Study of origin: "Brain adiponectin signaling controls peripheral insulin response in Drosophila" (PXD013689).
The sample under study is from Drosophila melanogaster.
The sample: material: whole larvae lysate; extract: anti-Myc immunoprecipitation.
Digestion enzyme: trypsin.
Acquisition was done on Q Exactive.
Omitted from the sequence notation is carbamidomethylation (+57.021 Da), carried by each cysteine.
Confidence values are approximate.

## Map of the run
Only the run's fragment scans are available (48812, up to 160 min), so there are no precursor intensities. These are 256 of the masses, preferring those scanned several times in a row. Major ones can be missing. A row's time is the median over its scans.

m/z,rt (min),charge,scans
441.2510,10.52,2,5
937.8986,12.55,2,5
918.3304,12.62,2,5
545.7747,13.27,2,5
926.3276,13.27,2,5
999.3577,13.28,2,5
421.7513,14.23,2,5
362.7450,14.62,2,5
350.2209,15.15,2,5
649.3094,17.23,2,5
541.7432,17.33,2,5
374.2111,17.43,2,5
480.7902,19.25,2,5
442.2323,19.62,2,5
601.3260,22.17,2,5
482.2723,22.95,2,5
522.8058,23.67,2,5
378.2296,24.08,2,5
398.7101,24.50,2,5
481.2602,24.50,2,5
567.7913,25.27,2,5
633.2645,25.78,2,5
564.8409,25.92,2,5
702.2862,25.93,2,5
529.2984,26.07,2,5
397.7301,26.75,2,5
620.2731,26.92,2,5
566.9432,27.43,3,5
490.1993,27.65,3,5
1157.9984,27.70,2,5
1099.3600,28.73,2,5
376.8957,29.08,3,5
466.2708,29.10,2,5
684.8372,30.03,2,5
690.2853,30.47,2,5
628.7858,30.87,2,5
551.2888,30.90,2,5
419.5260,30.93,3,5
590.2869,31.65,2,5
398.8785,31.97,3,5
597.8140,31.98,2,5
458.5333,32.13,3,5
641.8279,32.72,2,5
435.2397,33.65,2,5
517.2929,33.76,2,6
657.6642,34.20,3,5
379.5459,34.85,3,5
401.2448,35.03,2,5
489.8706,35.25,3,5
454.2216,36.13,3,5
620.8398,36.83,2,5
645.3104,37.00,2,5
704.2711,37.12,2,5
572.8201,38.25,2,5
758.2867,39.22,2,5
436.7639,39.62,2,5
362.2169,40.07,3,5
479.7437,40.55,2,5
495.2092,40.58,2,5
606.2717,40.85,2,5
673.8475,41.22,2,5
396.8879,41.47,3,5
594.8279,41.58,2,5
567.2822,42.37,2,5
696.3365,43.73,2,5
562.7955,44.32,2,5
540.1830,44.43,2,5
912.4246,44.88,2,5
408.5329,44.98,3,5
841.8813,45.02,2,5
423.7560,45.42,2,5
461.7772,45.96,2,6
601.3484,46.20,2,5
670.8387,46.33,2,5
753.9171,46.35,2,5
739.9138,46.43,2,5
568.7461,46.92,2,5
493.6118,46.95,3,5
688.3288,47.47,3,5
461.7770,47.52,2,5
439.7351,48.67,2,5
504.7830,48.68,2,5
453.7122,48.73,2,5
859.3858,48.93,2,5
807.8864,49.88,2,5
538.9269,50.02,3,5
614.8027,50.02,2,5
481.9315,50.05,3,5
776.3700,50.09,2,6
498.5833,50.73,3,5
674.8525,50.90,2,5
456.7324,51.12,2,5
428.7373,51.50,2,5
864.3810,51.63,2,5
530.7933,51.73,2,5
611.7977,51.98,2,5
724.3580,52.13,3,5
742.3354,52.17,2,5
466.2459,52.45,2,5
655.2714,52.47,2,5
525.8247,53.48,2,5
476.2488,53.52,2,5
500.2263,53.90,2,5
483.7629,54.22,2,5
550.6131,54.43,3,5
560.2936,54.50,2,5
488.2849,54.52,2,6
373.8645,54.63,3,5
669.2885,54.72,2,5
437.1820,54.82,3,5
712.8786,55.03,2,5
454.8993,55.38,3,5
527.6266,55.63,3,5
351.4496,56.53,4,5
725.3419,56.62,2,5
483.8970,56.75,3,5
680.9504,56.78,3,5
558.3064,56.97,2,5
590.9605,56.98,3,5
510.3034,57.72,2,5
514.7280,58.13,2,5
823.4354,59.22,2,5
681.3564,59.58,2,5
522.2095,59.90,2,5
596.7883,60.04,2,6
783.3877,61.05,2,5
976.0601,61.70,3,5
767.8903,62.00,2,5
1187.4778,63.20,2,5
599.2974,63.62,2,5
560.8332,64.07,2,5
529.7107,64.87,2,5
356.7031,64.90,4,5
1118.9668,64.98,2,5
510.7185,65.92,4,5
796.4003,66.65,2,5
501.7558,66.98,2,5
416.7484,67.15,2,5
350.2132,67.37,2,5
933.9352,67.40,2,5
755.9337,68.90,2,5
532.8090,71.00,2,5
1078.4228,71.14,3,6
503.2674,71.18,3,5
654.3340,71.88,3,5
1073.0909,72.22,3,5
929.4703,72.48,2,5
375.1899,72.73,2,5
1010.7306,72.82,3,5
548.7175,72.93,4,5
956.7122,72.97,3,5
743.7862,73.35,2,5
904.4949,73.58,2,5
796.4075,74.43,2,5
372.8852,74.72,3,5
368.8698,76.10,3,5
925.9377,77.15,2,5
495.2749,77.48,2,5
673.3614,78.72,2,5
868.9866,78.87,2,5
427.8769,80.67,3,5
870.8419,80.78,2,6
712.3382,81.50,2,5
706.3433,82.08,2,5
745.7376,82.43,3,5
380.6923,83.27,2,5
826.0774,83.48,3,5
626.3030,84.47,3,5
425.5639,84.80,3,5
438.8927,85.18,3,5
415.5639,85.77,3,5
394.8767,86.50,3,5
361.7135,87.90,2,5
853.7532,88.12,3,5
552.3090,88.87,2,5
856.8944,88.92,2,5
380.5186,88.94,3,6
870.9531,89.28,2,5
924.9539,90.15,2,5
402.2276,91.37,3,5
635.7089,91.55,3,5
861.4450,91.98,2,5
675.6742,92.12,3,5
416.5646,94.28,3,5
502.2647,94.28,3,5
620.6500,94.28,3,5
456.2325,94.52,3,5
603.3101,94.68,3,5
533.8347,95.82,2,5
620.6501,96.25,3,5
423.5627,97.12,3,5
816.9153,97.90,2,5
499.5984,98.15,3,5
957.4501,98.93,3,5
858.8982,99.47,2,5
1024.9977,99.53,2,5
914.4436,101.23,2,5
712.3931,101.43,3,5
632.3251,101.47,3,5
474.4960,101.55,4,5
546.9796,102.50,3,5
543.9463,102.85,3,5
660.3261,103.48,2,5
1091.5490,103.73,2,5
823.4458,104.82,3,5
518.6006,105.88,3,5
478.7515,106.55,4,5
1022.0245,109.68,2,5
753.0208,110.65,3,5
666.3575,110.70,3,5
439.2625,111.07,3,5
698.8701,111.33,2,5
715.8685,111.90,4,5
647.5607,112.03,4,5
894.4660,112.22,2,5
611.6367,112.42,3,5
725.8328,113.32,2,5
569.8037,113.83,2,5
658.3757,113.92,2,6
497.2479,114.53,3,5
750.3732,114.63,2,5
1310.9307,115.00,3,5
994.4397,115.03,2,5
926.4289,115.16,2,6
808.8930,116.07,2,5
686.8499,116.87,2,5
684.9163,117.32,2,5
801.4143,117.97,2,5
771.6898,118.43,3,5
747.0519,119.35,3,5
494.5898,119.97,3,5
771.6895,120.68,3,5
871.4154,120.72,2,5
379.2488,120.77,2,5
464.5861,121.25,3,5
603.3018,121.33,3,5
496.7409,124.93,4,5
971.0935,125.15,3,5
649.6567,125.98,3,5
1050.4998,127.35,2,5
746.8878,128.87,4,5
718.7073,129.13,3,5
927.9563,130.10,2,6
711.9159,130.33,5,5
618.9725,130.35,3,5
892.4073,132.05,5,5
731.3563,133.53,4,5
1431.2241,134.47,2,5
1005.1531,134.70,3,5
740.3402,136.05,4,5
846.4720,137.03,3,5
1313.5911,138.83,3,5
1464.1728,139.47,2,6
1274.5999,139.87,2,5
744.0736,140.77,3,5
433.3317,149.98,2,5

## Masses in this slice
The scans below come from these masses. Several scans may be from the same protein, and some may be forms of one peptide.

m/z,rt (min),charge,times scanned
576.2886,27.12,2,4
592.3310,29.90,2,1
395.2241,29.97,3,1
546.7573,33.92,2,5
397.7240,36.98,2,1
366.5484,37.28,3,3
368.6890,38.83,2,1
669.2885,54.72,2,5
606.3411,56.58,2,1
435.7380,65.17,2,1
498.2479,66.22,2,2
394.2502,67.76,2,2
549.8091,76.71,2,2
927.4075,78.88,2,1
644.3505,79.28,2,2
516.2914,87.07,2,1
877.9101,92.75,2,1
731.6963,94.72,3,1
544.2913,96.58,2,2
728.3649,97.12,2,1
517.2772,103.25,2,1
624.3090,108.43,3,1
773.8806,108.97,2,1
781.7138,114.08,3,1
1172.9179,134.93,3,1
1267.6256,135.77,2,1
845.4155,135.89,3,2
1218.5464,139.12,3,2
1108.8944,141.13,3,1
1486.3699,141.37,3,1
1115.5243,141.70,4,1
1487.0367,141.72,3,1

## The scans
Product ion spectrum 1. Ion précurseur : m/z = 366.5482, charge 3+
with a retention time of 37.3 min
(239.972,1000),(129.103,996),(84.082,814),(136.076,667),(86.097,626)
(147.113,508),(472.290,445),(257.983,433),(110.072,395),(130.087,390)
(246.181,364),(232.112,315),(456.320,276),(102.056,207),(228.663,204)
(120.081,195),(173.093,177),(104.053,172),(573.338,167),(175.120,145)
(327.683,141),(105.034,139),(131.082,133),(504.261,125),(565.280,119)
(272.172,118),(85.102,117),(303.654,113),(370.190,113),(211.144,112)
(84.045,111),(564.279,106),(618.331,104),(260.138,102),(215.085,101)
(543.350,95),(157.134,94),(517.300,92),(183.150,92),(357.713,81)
Call: HKTSTSPIVK
Probability correct: 99%
Ion assignments: imm K-NH3 = 84.082, imm L/I = 86.097, imm H = 110.072, y_1-H2O = 129.103, y_1-NH3 = 130.087, y_1 = 147.113, y_4++ = 228.663, y_2 = 246.181, b_7++ = 370.190, y_4 = 456.320, y_5 = 543.350

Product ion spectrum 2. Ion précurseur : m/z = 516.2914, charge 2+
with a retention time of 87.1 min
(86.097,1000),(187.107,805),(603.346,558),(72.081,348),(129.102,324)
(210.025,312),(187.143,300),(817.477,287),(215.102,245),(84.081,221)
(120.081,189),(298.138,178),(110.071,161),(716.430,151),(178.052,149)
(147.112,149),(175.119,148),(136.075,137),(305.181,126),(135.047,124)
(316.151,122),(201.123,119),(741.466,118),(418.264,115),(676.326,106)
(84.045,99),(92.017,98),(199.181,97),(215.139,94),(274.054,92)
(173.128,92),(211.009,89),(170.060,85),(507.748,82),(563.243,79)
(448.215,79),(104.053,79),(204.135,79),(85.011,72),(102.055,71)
Call: DVTIGQLTGK
Probability correct: 99%
Source protein: Signal recognition particle subunit SRP68 (Srp68, Q9VSS2)
Ion assignments: imm V = 72.081, imm Q-NH3 = 84.045, imm K-NH3 = 84.081, imm L/I = 86.097, y_1-H2O = 129.102, y_1 = 147.112, int(VT-CO) = 173.128, a_2 = 187.107, int(TI-CO) = 187.143, int(VT) = 201.123, y_2 = 204.135, b_2 = 215.102, int(TI) = 215.139, b_3-H2O = 298.138, y_3 = 305.181, b_3 = 316.151, y_4 = 418.264, y_6 = 603.346, y_7 = 716.430, y_8 = 817.477

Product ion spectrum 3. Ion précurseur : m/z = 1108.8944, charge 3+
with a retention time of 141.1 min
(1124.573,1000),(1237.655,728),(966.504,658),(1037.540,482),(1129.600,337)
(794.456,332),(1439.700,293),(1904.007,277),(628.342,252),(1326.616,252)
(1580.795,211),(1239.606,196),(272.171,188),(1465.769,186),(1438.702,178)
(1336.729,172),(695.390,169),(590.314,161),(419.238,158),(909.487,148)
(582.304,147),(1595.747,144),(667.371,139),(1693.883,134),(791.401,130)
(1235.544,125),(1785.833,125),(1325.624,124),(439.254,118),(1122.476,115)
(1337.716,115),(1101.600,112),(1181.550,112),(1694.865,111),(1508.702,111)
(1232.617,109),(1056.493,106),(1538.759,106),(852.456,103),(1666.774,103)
Call: ISSGNYDQEQLGKPIIDEVLSAGDVLYFPR at M+1
Probability correct: 45%
Other possibilities: ISSGN(deam)YDQEQLGKPIIDEVLSAGDVLYFPR (30%)
Source protein: Bifunctional lysine-specific demethylase and histidyl-hydroxylase NO66 (NO66, Q7K4H4), if the peptide is right
Ion assignments (top candidate): y_2 = 272.171, y_3 = 419.238, int(PIID) = 439.254, y_4 = 582.304, y_5 = 695.390, y_6 = 794.456, y_7 = 909.487, y_8 = 966.504, y_9 = 1037.540, y_20++ = 1101.600, b_10 = 1122.476, y_10 = 1124.573, b_11 = 1235.544, y_11 = 1237.655, y_12 = 1336.729, y_13 = 1465.769, y_14 = 1580.795, y_15 = 1693.883, y_17 = 1904.007

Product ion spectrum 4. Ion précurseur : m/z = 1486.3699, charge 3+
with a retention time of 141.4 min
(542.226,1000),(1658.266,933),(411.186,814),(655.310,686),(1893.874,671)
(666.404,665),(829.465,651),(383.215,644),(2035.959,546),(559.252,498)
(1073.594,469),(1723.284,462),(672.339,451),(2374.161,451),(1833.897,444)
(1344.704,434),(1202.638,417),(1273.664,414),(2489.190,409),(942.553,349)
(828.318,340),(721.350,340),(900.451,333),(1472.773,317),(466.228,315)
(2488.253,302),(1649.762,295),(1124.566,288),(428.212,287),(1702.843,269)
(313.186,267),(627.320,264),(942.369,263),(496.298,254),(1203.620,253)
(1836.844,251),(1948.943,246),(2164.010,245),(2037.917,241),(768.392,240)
Call: QALDMILDLEPEDELEDNPLQSDMTEQAAEMLYGLIHAR
Probability correct: 99%
Source protein: Casein kinase II subunit beta (CkIIbeta, P08182)
Ion assignments: b_3 = 313.186, y_3 = 383.215, b_4-NH3 = 411.186, b_4 = 428.212, y_4 = 496.298, b_5-NH3 = 542.226, b_5 = 559.252, b_6-NH3 = 655.310, y_6 = 666.404, b_6 = 672.339, b_7-NH3 = 768.392, y_7 = 829.465, b_8 = 900.451, y_8 = 942.553, y_9 = 1073.594, b_10-H2O = 1124.566, y_10 = 1202.638, y_11 = 1273.664, y_12 = 1344.704, y_13 = 1472.773, y_29-NH3++ = 1649.762, y_29++ = 1658.266, y_15 = 1702.843, y_16 = 1833.897, y_32++ = 1836.844, y_17 = 1948.943, y_18 = 2035.959, y_19 = 2164.010, y_21 = 2374.161

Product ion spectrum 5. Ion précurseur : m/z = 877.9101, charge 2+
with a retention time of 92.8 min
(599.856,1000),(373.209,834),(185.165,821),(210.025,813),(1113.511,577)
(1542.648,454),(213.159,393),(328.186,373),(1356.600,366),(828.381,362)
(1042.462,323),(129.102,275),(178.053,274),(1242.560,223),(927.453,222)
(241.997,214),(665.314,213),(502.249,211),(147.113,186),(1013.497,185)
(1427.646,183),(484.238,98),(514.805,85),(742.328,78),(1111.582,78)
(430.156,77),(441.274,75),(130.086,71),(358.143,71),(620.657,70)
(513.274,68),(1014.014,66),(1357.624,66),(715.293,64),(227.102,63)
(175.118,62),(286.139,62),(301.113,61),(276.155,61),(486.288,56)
Call: LVDANEADVYYEPEK
Probability correct: 99%
Source protein: leucine--tRNA ligase (LeuRS, Q8MRF8)
Ion assignments: y_1-H2O = 129.102, y_1-NH3 = 130.086, y_1 = 147.113, a_2 = 185.165, b_2 = 213.159, int(EP) = 227.102, y_2 = 276.155, int(VDA) = 286.139, int(DAN) = 301.113, b_3 = 328.186, y_3 = 373.209, int(DANE) = 430.156, y_4-H2O = 484.238, y_4 = 502.249, b_5 = 513.274, y_5 = 665.314, b_8 = 828.381, b_9 = 927.453, y_8 = 1042.462, y_9 = 1113.511, y_10 = 1242.560, y_11 = 1356.600, y_12 = 1427.646, y_13 = 1542.648

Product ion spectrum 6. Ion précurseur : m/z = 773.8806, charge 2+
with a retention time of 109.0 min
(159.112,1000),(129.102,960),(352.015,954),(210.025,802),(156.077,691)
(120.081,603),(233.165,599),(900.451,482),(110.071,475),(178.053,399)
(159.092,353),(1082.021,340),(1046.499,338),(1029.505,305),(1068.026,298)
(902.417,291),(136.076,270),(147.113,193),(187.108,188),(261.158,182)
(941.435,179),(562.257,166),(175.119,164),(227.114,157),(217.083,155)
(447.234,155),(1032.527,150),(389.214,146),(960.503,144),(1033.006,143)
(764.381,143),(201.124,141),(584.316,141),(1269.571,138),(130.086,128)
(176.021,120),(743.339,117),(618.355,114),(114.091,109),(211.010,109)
Call: FIQEEGPALDWNK
Probability correct: 99%
Source protein: UTP--glucose-1-phosphate uridylyltransferase (Ugp, Q9VSW1)
Ion assignments: imm F = 120.081, y_1-H2O = 129.102, y_1-NH3 = 130.086, y_1 = 147.113, imm W = 159.092, a_2 = 233.165, b_2 = 261.158, b_3 = 389.214, y_3 = 447.234, y_4 = 562.257, y_8 = 900.451, y_9 = 1029.505, b_11-NH3 = 1269.571

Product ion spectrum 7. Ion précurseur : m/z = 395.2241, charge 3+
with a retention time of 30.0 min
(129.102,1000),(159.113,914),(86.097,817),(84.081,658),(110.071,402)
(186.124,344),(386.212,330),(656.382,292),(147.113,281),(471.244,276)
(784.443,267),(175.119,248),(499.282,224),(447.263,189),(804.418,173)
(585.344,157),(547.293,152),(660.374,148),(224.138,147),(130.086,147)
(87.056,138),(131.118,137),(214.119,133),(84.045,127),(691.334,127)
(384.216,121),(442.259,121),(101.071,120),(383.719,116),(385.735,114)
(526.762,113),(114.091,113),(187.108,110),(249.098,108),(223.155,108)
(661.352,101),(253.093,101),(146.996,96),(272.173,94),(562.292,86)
Call: SVNVQAAKPNR
Probability correct: 99%
Source protein: leucine--tRNA ligase (LeuRS, Q8MRF8)
Ion assignments: imm Q-NH3 = 84.045, imm K-NH3 = 84.081, imm N = 87.056, imm Q = 101.071, a_2 = 159.113, y_1 = 175.119, b_2 = 187.108, y_7-NH3++ = 384.216, y_3 = 386.212, y_8++ = 442.259, y_9++ = 499.282, y_5 = 585.344, y_6 = 656.382, y_7 = 784.443

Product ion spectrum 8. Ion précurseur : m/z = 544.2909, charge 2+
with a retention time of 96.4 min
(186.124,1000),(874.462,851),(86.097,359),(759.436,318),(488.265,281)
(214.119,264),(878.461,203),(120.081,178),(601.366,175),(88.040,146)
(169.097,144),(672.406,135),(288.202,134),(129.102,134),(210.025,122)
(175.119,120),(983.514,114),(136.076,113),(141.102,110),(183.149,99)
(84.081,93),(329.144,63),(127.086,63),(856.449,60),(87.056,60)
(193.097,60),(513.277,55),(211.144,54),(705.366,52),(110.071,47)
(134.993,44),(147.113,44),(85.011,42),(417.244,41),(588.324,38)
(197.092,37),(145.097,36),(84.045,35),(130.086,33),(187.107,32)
Call: NVDSALAELR
Probability correct: 99%
Source protein: Dehydrogenase/reductase 4 (Dhrs4, Q9VRJ4)
Ion assignments: imm E-H2O = 84.045, imm L/I = 86.097, a_1 = 87.056, imm D = 88.040, y_1 = 175.119, a_2 = 186.124, b_2-NH3 = 197.092, b_2 = 214.119, y_2 = 288.202, b_3 = 329.144, y_3 = 417.244, y_5 = 601.366, y_6 = 672.406, y_7 = 759.436, y_8-H2O = 856.449, y_8 = 874.462

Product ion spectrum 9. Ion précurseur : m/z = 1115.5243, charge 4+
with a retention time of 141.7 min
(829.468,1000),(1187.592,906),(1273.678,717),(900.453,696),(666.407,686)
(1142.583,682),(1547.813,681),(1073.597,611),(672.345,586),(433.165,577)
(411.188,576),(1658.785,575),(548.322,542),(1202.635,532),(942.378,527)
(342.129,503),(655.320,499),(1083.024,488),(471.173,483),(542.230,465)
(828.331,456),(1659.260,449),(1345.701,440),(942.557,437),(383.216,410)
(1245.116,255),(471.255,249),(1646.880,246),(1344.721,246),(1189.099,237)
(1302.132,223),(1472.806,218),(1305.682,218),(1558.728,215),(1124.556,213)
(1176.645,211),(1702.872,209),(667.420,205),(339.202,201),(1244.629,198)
Call: QALDMILDLEPEDELEDN(deam)PLQSDMTEQAAEMLYGLIHAR at M+1
Probability correct: 40%
Other possibilities: QALDMILDLEPEDELEDNPLQSDMTEQAAEMLYGLIHAR at M+2 (25%); QALDMILDLEPEDELEDNPLESDMTEQAAEMLYGLIHAR at M+1 (20%)
Source protein: Casein kinase II subunit beta (CkIIbeta, P08182), if the peptide is right
Ion assignments (top candidate): int(PLQ) = 339.202, int(PED) = 342.129, y_3 = 383.216, b_4-NH3 = 411.188, int(EPED) = 471.173, b_5-NH3 = 542.230, b_6-NH3 = 655.320, y_6 = 666.407, b_6 = 672.345, y_7 = 829.468, b_8 = 900.453, y_8 = 942.557, y_9 = 1073.597, b_10-H2O = 1124.556, b_10 = 1142.583, y_21++ = 1187.592, y_10 = 1202.635, y_22++ = 1245.116, y_11 = 1273.678, y_12 = 1344.721, y_29++ = 1658.785, y_15 = 1702.872

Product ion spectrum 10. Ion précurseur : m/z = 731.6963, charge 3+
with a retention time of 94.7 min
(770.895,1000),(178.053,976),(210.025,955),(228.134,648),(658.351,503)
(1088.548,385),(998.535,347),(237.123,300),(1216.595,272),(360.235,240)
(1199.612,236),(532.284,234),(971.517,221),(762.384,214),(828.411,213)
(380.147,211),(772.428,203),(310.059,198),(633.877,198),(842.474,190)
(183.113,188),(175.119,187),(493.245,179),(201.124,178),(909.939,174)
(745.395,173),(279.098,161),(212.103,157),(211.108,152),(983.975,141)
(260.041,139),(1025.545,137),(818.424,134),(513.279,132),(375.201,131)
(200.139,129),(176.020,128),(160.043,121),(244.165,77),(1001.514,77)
Call: LNFYDPNLQSQQNVGDGKR
Probability correct: 99%
Source protein: Signal recognition particle subunit SRP68 (Srp68, Q9VSS2)
Ion assignments: y_1 = 175.119, a_2 = 200.139, b_2-NH3 = 211.108, b_2 = 228.134, y_3 = 360.235, b_3 = 375.201, y_5 = 532.284, y_7 = 745.395, y_14-NH3++ = 762.384, y_14++ = 770.895, y_15++ = 828.411, y_16++ = 909.939, y_9 = 1001.514, y_10 = 1088.548, y_11 = 1216.595
Another precursor seems to contribute: TYDLEALPTANQK, charge 2, m/z 732.37; its peaks: b_3 = 380.147, y_6 = 658.351, y_8 = 842.474, y_9 = 971.517

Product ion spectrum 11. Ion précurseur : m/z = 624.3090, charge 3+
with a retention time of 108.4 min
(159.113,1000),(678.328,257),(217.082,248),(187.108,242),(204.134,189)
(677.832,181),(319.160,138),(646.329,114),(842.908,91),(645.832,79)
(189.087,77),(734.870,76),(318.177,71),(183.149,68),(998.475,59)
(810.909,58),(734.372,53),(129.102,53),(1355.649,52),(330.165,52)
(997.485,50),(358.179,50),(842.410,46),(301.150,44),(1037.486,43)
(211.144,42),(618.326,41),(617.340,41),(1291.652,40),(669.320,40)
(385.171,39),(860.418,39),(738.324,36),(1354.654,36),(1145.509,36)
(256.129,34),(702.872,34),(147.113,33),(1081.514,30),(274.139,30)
Call: SVSELPIM(ox)HQDWLNGK at M+1
Probability correct: 90%
Ion assignments: y_1-H2O = 129.102, y_1 = 147.113, a_2 = 159.113, int(LP-CO) = 183.149, b_2 = 187.108, int(SE-CO) = 189.087, y_2 = 204.134, int(LP) = 211.144, int(SE) = 217.082, b_3-H2O = 256.129, b_3 = 274.139, y_3-NH3 = 301.150, y_3 = 318.177, int(SEL) = 330.165, int(PIM(ox)) = 358.179, b_4-H2O = 385.171, y_5 = 617.340, y_11-CH4SO++ = 645.832, y_11-CH4SO++ isotope = 646.329, y_11-NH3++ = 669.320, y_11++ = 677.832, y_11++ isotope = 678.328, y_12++ = 734.372, y_12++ isotope = 734.870, int(PIM(ox)HQD) = 738.324, y_14++ = 842.410, y_14++ isotope = 842.908, y_7 = 860.418, y_8 = 997.485, y_11 = 1354.654, y_11 isotope = 1355.649

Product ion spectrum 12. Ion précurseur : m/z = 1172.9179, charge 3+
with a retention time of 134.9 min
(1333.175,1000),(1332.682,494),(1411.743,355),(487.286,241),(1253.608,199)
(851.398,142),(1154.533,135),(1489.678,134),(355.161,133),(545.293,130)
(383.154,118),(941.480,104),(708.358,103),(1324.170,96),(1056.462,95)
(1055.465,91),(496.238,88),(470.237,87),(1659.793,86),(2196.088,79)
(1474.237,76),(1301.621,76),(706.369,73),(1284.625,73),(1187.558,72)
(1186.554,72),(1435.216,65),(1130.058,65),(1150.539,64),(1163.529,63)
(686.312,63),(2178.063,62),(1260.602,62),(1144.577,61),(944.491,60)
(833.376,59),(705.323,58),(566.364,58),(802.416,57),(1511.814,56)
Call: ELEQFGFPPQFPETEEVVPVAAEAASEVPKDK at M+2
Probability correct: 55%
Other possibilities: ELEQFGFPPQ(deam)FPETEEVVPVAAEAASEVPKDK at M+1 (5%)
Source protein: leucine--tRNA ligase (LeuRS, Q8MRF8), if the peptide is right
Ion assignments (top candidate): int(FPPQ) = 470.237, y_4 = 487.286, b_6-H2O = 686.312, y_14++ = 706.369, y_7 = 802.416, b_7-H2O = 833.376, b_7 = 851.398, y_9 = 944.491, y_11 = 1144.577, y_25-NH3++ = 1324.170, y_25++ = 1332.682, y_25++ isotope = 1333.175, y_14 = 1411.743, y_21-NH3 = 2178.063

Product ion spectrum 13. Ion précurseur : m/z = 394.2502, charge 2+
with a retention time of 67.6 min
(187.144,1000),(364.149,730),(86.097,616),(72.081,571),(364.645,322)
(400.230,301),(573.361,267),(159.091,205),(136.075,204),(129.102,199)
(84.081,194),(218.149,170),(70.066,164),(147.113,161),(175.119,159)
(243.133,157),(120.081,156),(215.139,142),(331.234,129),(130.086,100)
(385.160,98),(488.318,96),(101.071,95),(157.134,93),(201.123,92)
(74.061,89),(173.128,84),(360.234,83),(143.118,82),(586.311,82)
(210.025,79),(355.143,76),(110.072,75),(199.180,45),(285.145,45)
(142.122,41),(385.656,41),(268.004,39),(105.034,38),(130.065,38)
Call: TIIEIAK
Probability correct: 90%
Source protein: Dihydrolipoamide acetyltransferase component of pyruvate dehydrogenase complex (Dbct, Q9VXY3)
Ion assignments: a_1 = 74.061, imm K-NH3 = 84.081, imm L/I = 86.097, y_1-H2O = 129.102, y_1-NH3 = 130.086, y_1 = 147.113, a_2 = 187.144, y_2-NH3 = 201.123, b_2 = 215.139, y_2 = 218.149, y_3 = 331.234, y_5 = 573.361

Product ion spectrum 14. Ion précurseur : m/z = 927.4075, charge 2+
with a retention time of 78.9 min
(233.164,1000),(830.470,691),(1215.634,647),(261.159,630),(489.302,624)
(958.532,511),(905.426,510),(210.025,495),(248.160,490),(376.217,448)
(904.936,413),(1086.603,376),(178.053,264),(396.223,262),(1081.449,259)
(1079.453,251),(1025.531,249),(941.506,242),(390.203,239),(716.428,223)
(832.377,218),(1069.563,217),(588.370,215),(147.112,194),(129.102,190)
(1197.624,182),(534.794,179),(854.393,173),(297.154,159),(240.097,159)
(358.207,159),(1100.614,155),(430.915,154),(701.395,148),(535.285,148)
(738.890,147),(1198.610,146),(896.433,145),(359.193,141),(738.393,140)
Call: no confident match

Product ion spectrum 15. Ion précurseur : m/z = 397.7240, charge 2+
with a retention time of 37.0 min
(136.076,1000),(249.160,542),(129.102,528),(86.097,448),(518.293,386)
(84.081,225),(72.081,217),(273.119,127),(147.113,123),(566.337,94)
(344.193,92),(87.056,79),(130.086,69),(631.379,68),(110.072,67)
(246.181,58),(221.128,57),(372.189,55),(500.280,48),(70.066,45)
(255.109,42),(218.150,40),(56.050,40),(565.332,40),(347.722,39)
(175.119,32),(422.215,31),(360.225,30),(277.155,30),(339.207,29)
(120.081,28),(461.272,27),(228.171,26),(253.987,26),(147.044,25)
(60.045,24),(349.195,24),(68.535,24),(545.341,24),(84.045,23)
Call: YIGTNVK
Probability correct: 99%
Source protein: 60S ribosome subunit biogenesis protein NIP7 homolog (anon-WO0118547.410, Q9VC28)
Ion assignments: imm V = 72.081, imm K-NH3 = 84.081, imm L/I = 86.097, imm N = 87.056, y_1-H2O = 129.102, y_1-NH3 = 130.086, imm Y = 136.076, y_1 = 147.113, y_2-H2O = 228.171, y_2 = 246.181, a_2 = 249.160, int(GTN-H2O) = 255.109, int(GTN) = 273.119, b_2 = 277.155, y_3 = 360.225, int(GTNV) = 372.189, y_4 = 461.272, y_5-H2O = 500.280, y_5 = 518.293, y_6 = 631.379

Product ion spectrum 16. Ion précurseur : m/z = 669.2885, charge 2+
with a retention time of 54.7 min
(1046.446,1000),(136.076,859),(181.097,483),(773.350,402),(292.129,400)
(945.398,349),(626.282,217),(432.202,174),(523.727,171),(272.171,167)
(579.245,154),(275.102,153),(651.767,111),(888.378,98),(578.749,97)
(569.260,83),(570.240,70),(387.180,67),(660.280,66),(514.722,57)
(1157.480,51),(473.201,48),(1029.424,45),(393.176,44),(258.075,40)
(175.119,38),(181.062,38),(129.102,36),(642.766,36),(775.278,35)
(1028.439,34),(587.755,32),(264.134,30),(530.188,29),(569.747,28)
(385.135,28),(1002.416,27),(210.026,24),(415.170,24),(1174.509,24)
Call: YQTGDFGHCPR
Probability correct: 99%
Source protein: Casein kinase II subunit beta (CkIIbeta, P08182)
Ion assignments: imm Y = 136.076, y_1 = 175.119, a_2 = 264.134, y_2 = 272.171, b_2-NH3 = 275.102, b_2 = 292.129, y_6++ = 387.180, b_3 = 393.176, y_3 = 432.202, y_8++ = 473.201, y_9-H2O++ = 514.722, y_9++ = 523.727, y_4 = 569.260, y_10-H2O++ = 578.749, y_10-NH3++ = 579.245, y_10++ = 587.755, y_5 = 626.282, precursor-H2O++ = 660.280, y_6 = 773.350, y_7 = 888.378, y_8 = 945.398, y_9-H2O = 1028.439, y_9-NH3 = 1029.424, y_9 = 1046.446, y_10-NH3 = 1157.480, y_10 = 1174.509

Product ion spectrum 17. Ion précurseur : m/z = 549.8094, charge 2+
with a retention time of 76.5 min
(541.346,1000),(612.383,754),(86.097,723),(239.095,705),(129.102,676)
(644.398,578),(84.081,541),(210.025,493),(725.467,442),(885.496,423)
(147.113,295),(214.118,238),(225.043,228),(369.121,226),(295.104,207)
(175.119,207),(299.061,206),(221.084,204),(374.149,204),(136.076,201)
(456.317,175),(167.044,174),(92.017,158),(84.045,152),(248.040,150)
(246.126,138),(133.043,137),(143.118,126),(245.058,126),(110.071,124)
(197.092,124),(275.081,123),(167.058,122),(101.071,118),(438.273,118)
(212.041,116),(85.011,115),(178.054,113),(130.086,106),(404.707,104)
Call: VNCLAPGVIR
Probability correct: 99%
Source protein: Dehydrogenase/reductase 4 (Dhrs4, Q9VRJ4)
Ion assignments: imm L/I = 86.097, imm C(cam) = 133.043, y_1 = 175.119, b_2-NH3 = 197.092, b_2 = 214.118, b_3 = 374.149, y_5 = 541.346, y_6 = 612.383, y_7 = 725.467, y_8 = 885.496

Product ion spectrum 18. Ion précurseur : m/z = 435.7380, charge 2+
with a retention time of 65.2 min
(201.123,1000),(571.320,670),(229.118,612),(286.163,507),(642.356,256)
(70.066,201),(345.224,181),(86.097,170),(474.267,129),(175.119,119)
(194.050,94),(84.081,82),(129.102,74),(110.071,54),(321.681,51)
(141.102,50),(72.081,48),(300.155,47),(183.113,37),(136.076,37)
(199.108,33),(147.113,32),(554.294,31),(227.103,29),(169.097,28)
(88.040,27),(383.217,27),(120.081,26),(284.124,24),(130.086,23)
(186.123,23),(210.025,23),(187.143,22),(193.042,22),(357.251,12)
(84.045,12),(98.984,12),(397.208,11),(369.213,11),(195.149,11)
Call: DLAPEGIR
Probability correct: 95%
Source protein: Dehydrogenase/reductase 4 (Dhrs4, Q9VRJ4)
Ion assignments: imm P = 70.066, imm E-H2O = 84.045, imm L/I = 86.097, a_1 = 88.040, int(AP-CO) = 141.102, int(AP) = 169.097, y_1 = 175.119, int(PE-CO) = 199.108, a_2 = 201.123, int(PE) = 227.103, b_2 = 229.118, int(PEG) = 284.124, y_5++ = 286.163, b_3 = 300.155, y_6++ = 321.681, y_3 = 345.224, a_4 = 369.213, b_4 = 397.208, y_4 = 474.267, y_5-NH3 = 554.294, y_5 = 571.320, y_6 = 642.356

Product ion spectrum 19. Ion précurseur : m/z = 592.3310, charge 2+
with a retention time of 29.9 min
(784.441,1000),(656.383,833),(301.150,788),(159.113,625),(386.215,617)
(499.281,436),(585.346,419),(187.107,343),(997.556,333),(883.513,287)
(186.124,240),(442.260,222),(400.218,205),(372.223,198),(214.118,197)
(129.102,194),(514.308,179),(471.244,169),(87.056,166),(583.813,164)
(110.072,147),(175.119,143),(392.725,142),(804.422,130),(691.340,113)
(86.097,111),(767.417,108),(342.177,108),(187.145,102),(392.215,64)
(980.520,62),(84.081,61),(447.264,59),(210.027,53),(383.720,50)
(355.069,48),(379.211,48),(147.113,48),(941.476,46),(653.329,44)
Same neutral mass as scan 7, at another charge and at about the same time. Recurring here: that scan's b_2, y_1, y_3, y_5, y_6, y_7, y_8++ and y_9++.
Call: SVNVQAAKPNR
Probability correct: 99%
Source protein: leucine--tRNA ligase (LeuRS, Q8MRF8)
Ion assignments: imm K-NH3 = 84.081, imm N = 87.056, a_2 = 159.113, y_1 = 175.119, int(VN-CO) = 186.124, b_2 = 187.107, int(VN) = 214.118, b_3 = 301.150, int(NVQ) = 342.177, a_4 = 372.223, y_3 = 386.215, y_7++ = 392.725, b_4 = 400.218, y_8++ = 442.260, y_9++ = 499.281, y_4 = 514.308, precursor-NH3++ = 583.813, y_5 = 585.346, b_7-NH3 = 653.329, y_6 = 656.383, y_7-NH3 = 767.417, y_7 = 784.441, y_8 = 883.513, y_9-NH3 = 980.520, y_9 = 997.556

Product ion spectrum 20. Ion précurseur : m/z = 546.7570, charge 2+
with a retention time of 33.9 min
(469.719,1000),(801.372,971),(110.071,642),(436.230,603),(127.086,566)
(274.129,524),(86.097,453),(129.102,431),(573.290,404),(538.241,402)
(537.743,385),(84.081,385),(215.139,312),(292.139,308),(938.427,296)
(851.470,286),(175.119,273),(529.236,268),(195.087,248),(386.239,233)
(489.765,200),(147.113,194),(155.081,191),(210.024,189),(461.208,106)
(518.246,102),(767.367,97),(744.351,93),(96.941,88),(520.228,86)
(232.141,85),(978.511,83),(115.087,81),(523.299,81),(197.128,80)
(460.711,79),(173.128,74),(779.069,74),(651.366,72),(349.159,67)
Call: no confident match

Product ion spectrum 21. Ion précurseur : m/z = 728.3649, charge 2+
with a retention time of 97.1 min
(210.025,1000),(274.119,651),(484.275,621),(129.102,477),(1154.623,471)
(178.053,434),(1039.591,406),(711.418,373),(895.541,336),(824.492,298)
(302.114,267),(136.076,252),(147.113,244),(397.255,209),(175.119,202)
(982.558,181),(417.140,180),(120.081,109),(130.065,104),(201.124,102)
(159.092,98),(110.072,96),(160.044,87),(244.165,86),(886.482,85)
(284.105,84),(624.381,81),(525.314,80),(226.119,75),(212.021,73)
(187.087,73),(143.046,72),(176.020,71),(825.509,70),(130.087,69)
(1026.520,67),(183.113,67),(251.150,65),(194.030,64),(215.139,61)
Call: DWDGSALSVQHLK
Probability correct: 99%
Source protein: Translation machinery-associated protein 16 homolog (CG15027, Q9VXY4)
Ion assignments: imm H = 110.072, y_1-H2O = 129.102, y_1-NH3 = 130.087, y_1 = 147.113, imm W = 159.092, int(LS-H2O) = 183.113, int(LS) = 201.124, int(HL) = 251.150, a_2 = 274.119, b_2-H2O = 284.105, b_2 = 302.114, y_3 = 397.255, b_3 = 417.140, y_4 = 525.314, y_5 = 624.381, y_6 = 711.418, y_7 = 824.492, y_8 = 895.541, y_9 = 982.558, y_10 = 1039.591, y_11 = 1154.623

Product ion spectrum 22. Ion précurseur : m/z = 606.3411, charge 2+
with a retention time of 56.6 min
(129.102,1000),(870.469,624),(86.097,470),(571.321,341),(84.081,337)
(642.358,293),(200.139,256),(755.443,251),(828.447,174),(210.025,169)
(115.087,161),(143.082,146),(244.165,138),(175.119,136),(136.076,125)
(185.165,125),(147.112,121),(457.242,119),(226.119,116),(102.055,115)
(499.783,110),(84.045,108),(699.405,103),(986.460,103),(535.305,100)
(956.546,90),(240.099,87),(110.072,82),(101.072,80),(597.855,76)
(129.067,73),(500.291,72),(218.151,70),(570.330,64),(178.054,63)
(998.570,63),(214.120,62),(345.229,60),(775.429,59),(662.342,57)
Against scan 18, the neutral mass is about 341.21 Da heavier. Shared peaks include that scan's y_1, y_3, y_5 and y_6. Moved by the same mass: scan 18's b_2 to 570.330 (b_6 here).
Call: AAAKDLAPEGIR
Probability correct: 99%
Source protein: Dehydrogenase/reductase 4 (Dhrs4, Q9VRJ4)
Ion assignments: imm E-H2O = 84.045, imm K-NH3 = 84.081, imm L/I = 86.097, imm E = 102.055, a_2 = 115.087, b_2 = 143.082, y_1 = 175.119, int(AK) = 200.139, b_3 = 214.120, y_3 = 345.229, b_5 = 457.242, y_9++ = 499.783, y_10++ = 535.305, b_6 = 570.330, y_5 = 571.321, y_6 = 642.358, y_7 = 755.443, y_8 = 870.469, y_9 = 998.570

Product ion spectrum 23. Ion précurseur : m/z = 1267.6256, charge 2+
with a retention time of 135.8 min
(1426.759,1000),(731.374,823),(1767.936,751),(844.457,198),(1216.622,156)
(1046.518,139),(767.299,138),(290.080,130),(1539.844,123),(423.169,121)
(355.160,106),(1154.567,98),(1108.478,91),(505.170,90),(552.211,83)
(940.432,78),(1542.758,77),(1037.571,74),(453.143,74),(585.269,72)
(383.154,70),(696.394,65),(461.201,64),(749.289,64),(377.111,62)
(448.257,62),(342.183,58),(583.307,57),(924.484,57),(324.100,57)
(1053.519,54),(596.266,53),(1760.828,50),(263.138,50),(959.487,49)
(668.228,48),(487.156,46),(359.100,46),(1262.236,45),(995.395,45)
Call: VYCESQPMLPLGLSDIPGEAMVK
Probability correct: 99%
Source protein: Casein kinase II subunit beta (CkIIbeta, P08182)
Ion assignments: b_2 = 263.138, int(CE) = 290.080, int(YC) = 324.100, int(PML) = 342.183, int(PGEA) = 355.160, int(CES-H2O) = 359.100, int(CES) = 377.111, b_3 = 423.169, y_4 = 448.257, int(YCE) = 453.143, int(CESQ) = 505.170, b_4 = 552.211, int(PLGLSD) = 583.307, int(PGEAMV) = 585.269, y_7 = 731.374, b_6-H2O = 749.289, b_6 = 767.299, y_8 = 844.457, y_9 = 959.487, b_8 = 995.395, y_10 = 1046.518, b_9 = 1108.478, y_12 = 1216.622, y_14 = 1426.759, y_15 = 1539.844, y_17 = 1767.936

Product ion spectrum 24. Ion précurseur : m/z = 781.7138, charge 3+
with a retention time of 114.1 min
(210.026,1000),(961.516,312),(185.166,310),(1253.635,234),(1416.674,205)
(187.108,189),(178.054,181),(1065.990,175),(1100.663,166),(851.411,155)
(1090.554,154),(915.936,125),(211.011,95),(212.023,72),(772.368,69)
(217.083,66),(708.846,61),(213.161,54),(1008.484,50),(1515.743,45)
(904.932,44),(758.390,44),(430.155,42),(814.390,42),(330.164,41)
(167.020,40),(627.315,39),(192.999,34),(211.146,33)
Compared with scan 5, this peptide measures about 588.31 Da heavier. The peaks in common include scan 5's b_2. Moved by the same mass: that scan's y_3 to 961.516 (y_8 here), y_4 to 1090.554 (y_9 here), y_5 to 1253.635 (y_10 here).
Call: LVDANEADVYYEPEKTIMSR
Probability correct: 90%
Source protein: leucine--tRNA ligase (LeuRS, Q8MRF8)
Ion assignments: a_2 = 185.166, b_2 = 213.161, int(DANE) = 430.155, y_10++ = 627.315, y_11++ = 708.846, y_12++ = 758.390, y_14++ = 851.411, y_15++ = 915.936, y_8 = 961.516, y_17++ = 1008.484, y_18++ = 1065.990, y_9 = 1090.554, y_10 = 1253.635, y_11 = 1416.674, y_12 = 1515.743

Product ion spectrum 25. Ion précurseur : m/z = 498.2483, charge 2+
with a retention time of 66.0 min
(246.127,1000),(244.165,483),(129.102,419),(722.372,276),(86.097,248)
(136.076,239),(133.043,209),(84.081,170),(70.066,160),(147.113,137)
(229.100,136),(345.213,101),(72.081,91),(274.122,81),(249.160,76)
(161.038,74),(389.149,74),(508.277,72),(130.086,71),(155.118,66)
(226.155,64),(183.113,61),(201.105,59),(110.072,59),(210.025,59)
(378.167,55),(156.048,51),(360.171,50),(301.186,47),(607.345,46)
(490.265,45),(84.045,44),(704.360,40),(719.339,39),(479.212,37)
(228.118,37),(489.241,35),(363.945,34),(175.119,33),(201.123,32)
Call: CIDVYTPK
Probability correct: 99%
Source protein: Casein kinase II subunit beta (CkIIbeta, P08182)
Ion assignments: imm P = 70.066, imm V = 72.081, imm K-NH3 = 84.081, imm L/I = 86.097, y_1-H2O = 129.102, y_1-NH3 = 130.086, a_1 = 133.043, imm Y = 136.076, y_1 = 147.113, y_2-H2O = 226.155, y_2 = 244.165, a_2 = 246.127, b_2 = 274.122, y_3 = 345.213, int(DVY) = 378.167, b_3 = 389.149, int(DVYT) = 479.212, precursor-H2O++ = 489.241, y_4-H2O = 490.265, y_4 = 508.277, y_5 = 607.345, y_6-H2O = 704.360, y_6 = 722.372

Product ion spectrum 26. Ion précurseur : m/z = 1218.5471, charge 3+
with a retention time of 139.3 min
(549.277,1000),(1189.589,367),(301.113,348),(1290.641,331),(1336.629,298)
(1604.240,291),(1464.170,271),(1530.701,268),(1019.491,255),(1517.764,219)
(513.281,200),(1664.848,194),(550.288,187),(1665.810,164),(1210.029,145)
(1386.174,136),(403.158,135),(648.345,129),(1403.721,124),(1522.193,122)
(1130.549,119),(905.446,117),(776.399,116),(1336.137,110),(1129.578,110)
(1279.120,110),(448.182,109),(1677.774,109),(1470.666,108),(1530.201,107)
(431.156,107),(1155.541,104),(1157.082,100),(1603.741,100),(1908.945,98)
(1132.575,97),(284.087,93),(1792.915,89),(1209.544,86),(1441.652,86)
Call: GNEFFCEVDEDYIQDKFNLTGLNEQVPNYR
Probability correct: 90%
Source protein: Casein kinase II subunit beta (CkIIbeta, P08182)
Ion assignments: b_3-NH3 = 284.087, b_3 = 301.113, b_4-NH3 = 431.156, b_4 = 448.182, y_4 = 549.277, y_5 = 648.345, y_6 = 776.399, y_7 = 905.446, y_8 = 1019.491, y_9 = 1132.575, y_10 = 1189.589, y_11 = 1290.641, y_22++ = 1336.137, y_22++ isotope = 1336.629, y_12 = 1403.721, y_13 = 1517.764, y_25++ = 1530.201, y_25++ isotope = 1530.701, y_26++ = 1603.741, y_26++ isotope = 1604.240, y_14 = 1664.848, y_15 = 1792.915

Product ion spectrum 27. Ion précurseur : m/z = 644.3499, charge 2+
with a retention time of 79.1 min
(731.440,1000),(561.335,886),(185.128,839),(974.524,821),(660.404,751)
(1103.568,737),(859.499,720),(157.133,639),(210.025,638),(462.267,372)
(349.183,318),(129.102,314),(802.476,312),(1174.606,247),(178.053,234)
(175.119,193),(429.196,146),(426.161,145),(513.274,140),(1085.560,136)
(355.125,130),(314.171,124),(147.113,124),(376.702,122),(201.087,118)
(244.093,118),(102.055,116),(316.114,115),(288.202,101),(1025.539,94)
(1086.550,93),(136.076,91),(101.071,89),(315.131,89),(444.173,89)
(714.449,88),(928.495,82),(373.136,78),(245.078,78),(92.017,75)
Call: LAEDGAAVVISSR
Probability correct: 99%
Source protein: Dehydrogenase/reductase 4 (Dhrs4, Q9VRJ4)
Ion assignments: imm E = 102.055, a_2 = 157.133, y_1 = 175.119, b_2 = 185.128, int(AE) = 201.087, int(DGA) = 244.093, int(ED) = 245.078, b_3 = 314.171, int(DGAA) = 315.131, int(AED) = 316.114, y_3 = 349.183, int(AEDG) = 373.136, b_4 = 429.196, y_4 = 462.267, y_5 = 561.335, y_6 = 660.404, y_7 = 731.440, y_8 = 802.476, y_9 = 859.499, y_10 = 974.524, y_11-H2O = 1085.560, y_11-NH3 = 1086.550, y_11 = 1103.568, y_12 = 1174.606

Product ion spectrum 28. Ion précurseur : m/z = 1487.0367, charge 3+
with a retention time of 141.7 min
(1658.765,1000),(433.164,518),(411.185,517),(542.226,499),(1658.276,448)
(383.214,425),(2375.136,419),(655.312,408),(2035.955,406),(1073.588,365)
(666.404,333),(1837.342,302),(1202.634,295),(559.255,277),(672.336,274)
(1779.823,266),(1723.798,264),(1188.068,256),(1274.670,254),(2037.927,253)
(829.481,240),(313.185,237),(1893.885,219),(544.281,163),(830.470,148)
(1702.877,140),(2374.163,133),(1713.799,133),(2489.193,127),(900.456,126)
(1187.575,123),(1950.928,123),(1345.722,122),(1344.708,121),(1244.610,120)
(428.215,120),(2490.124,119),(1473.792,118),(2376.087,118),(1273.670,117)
Call: QALDMILDLEPEDELEDNPLESDMTEQAAEMLYGLIHAR at M+1
Probability correct: 50%
Other possibilities: QALDMILDLEPEDELEDN(deam)PLQSDMTEQAAEMLYGLIHAR at M+1 (15%); QALDMILDLEPEDELEDNPLQ(deam)SDMTEQAAEMLYGLIHAR at M+1 (15%); QALDMILDLEPEDELEDNPLQSDMTEQAAEMLYGLIHAR at M+2 (10%)
Ion assignments (top candidate): b_3 = 313.185, y_3 = 383.214, b_4-NH3 = 411.185, b_4 = 428.215, b_5-NH3 = 542.226, b_5 = 559.255, b_6-NH3 = 655.312, y_6 = 666.404, b_6 = 672.336, y_7 = 829.481, b_8 = 900.456, y_9 = 1073.588, y_21++ = 1188.068, y_10 = 1202.634, y_11 = 1273.670, y_11 isotope = 1274.670, y_12 = 1344.708, y_12 isotope = 1345.722, y_29++ = 1658.765, y_15 = 1702.877, y_31++ = 1779.823, y_32++ = 1837.342, y_33++ = 1893.885, y_18 = 2035.955, y_21 = 2375.136, y_22 = 2489.193

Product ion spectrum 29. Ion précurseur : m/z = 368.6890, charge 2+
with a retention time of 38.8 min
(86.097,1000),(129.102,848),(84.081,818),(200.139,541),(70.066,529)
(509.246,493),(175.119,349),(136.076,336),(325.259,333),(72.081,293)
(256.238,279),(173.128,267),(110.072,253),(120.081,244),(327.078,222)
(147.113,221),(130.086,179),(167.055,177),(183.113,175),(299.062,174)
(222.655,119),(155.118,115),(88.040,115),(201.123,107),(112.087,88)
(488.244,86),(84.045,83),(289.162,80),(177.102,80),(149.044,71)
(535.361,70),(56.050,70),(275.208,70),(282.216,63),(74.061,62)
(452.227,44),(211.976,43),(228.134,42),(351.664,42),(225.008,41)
Call: NLGYGGR
Probability correct: 50%
Other possibilities: NIGYGGR (45%)
Source protein: Putative polypeptide N-acetylgalactosaminyltransferase 9 (Pgant9, Q8MRC9)
Ion assignments (top candidate): imm L/I = 86.097, imm R-NH3 = 112.087, imm Y = 136.076, y_1 = 175.119, a_2 = 200.139, b_2 = 228.134, y_3 = 289.162, y_4 = 452.227, y_5 = 509.246

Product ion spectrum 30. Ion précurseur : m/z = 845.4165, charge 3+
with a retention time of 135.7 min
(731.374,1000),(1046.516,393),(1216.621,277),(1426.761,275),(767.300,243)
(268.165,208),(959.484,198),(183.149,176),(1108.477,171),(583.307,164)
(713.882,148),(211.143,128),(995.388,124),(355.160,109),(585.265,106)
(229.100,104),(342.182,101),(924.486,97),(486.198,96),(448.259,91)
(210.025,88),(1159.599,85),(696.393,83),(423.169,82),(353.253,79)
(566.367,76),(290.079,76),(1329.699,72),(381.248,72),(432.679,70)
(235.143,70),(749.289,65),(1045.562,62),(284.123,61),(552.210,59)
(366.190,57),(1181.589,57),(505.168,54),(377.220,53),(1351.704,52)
The same neutral mass as scan 23, at another charge and at about the same time. Shared peaks include scan 23's b_8, b_9, y_4, y_7, y_9, y_10, y_12 and y_14.
Call: VYCESQPMLPLGLSDIPGEAMVK
Probability correct: 99%
Source protein: Casein kinase II subunit beta (CkIIbeta, P08182)
Ion assignments: int(LP-CO) = 183.149, int(LP) = 211.143, int(PM) = 229.100, a_2 = 235.143, int(PLG) = 268.165, int(PGE) = 284.123, int(CE) = 290.079, int(PML) = 342.182, int(PGEA) = 355.160, y_7++ = 366.190, y_3 = 377.220, int(LPLG) = 381.248, b_3 = 423.169, y_4 = 448.259, int(PGEAM) = 486.198, int(CESQ) = 505.168, b_4 = 552.210, int(PLGLSD) = 583.307, int(PGEAMV) = 585.265, y_14++ = 713.882, y_7 = 731.374, b_6-H2O = 749.289, b_6 = 767.300, y_9 = 959.484, b_8 = 995.388, y_10 = 1046.516, b_9 = 1108.477, y_11 = 1159.599, y_12 = 1216.621, y_13 = 1329.699, y_14 = 1426.761

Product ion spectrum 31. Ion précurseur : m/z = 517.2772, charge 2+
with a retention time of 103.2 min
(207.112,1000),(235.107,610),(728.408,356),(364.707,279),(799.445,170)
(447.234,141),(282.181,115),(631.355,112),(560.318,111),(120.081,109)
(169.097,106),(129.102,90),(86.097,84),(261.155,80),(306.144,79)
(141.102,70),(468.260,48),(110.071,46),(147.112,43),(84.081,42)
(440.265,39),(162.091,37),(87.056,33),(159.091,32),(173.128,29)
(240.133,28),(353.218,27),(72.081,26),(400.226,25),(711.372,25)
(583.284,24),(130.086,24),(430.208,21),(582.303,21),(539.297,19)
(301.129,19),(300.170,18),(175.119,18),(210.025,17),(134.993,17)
Call: SFAPALWNK
Probability correct: 99%
Source protein: Entomoglyceroporin 4, isoform F (Eglp4, A0A0B4KFZ1)
Ion assignments: imm K-NH3 = 84.081, imm L/I = 86.097, imm N = 87.056, imm F = 120.081, y_1-H2O = 129.102, y_1-NH3 = 130.086, int(AP-CO) = 141.102, y_1 = 147.112, imm W = 159.091, int(AP) = 169.097, a_2 = 207.112, b_2 = 235.107, int(APA) = 240.133, y_2 = 261.155, int(PAL) = 282.181, int(LW) = 300.170, int(WN) = 301.129, b_3 = 306.144, int(APAL) = 353.218, y_6++ = 364.707, y_7++ = 400.226, y_3-NH3 = 430.208, y_3 = 447.234, int(PALW) = 468.260, y_4 = 560.318, int(PALWN) = 582.303, y_5 = 631.355, y_6 = 728.408, y_7 = 799.445

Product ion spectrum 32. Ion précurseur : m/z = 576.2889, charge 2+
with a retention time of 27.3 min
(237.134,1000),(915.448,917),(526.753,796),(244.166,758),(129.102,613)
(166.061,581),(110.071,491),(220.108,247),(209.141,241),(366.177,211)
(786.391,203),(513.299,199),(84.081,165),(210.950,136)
Call: VHESDAPTAPK
Probability correct: 99%
Source protein: leucine--tRNA ligase (LeuRS, Q8MRF8)
Ion assignments: imm K-NH3 = 84.081, imm H = 110.071, y_1-H2O = 129.102, a_2 = 209.141, b_2 = 237.134, y_2 = 244.166, b_3 = 366.177, y_5 = 513.299, y_10++ = 526.753, y_8 = 786.391, y_9 = 915.448

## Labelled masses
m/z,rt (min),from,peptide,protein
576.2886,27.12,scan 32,VHESDAPTAPK,LeuRS
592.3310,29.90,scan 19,SVNVQAAKPNR,LeuRS
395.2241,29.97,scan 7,SVNVQAAKPNR,LeuRS
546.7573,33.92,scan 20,not assigned,-
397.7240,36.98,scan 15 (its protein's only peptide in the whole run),YIGTNVK,60S ribosome subunit biogenesis protein NIP7 homolog (Q9VC28) (rests on one peptide)
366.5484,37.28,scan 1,HKTSTSPIVK,-
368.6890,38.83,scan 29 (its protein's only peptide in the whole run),NLGYGGR (I or L uncertain),Pgant9 (rests on one peptide)
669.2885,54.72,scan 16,YQTGDFGHCPR,CkIIbeta
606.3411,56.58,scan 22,AAAKDLAPEGIR,Dhrs4
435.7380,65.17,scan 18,DLAPEGIR,Dhrs4
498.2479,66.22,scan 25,CIDVYTPK,CkIIbeta
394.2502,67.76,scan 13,TIIEIAK,Dbct
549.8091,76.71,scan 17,VNCLAPGVIR,Dhrs4
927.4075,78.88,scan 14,not assigned,-
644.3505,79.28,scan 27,LAEDGAAVVISSR,Dhrs4
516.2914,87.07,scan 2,DVTIGQLTGK,Srp68
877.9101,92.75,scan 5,LVDANEADVYYEPEK,LeuRS
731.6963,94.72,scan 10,LNFYDPNLQSQQNVGDGKR,Srp68
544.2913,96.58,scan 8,NVDSALAELR,Dhrs4
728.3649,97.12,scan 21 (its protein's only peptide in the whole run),DWDGSALSVQHLK,CG15027 (rests on one peptide)
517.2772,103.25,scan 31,SFAPALWNK,Eglp4
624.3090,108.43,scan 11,SVSELPIM(ox)HQDWLNGK at M+1,-
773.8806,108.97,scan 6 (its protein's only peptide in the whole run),FIQEEGPALDWNK,Ugp (rests on one peptide)
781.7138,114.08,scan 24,LVDANEADVYYEPEKTIMSR,LeuRS
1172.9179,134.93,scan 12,ELEQFGFPPQFPETEEVVPVAAEAASEVPKDK at M+2 (uncertain),"LeuRS, if the peptide is right"
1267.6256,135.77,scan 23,VYCESQPMLPLGLSDIPGEAMVK,CkIIbeta
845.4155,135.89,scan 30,VYCESQPMLPLGLSDIPGEAMVK,CkIIbeta
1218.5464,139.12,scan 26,GNEFFCEVDEDYIQDKFNLTGLNEQVPNYR,CkIIbeta
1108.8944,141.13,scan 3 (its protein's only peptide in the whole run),ISSGNYDQEQLGKPIIDEVLSAGDVLYFPR at M+1 (only a guess),"NO66, if the peptide is right (rests on one peptide)"
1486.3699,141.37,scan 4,QALDMILDLEPEDELEDNPLQSDMTEQAAEMLYGLIHAR,CkIIbeta
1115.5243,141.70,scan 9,QALDMILDLEPEDELEDN(deam)PLQSDMTEQAAEMLYGLIHAR at M+1 (only a guess),"CkIIbeta, if the peptide is right"
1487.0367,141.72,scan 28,QALDMILDLEPEDELEDNPLESDMTEQAAEMLYGLIHAR at M+1 (uncertain),-

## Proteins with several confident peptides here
- Scans 2 and 10: 2 peptides of Signal recognition particle subunit SRP68 (Srp68, Q9VSS2). These scans cover residues 83-92 and 373-391 of its 604 residues.
- Scans 4, 16, 23, 25, 26 and 30: 5 peptides of Casein kinase II subunit beta (CkIIbeta, P08182). These scans cover residues 18-86, 101-134 and 140-147 of its 235 residues. Scan 9 may belong here too.
- Scans 5, 7, 19, 24 and 32: 4 peptides of leucine--tRNA ligase (LeuRS, Q8MRF8). These scans cover residues 31-41, 498-517 and 930-940 of its 1182 residues. Scan 12 may belong here too.
- Scans 8, 17, 18, 22 and 27: 5 peptides of Dehydrogenase/reductase 4 (Dhrs4, Q9VRJ4). These scans cover residues 91-103, 107-116 and 234-255 of its 317 residues.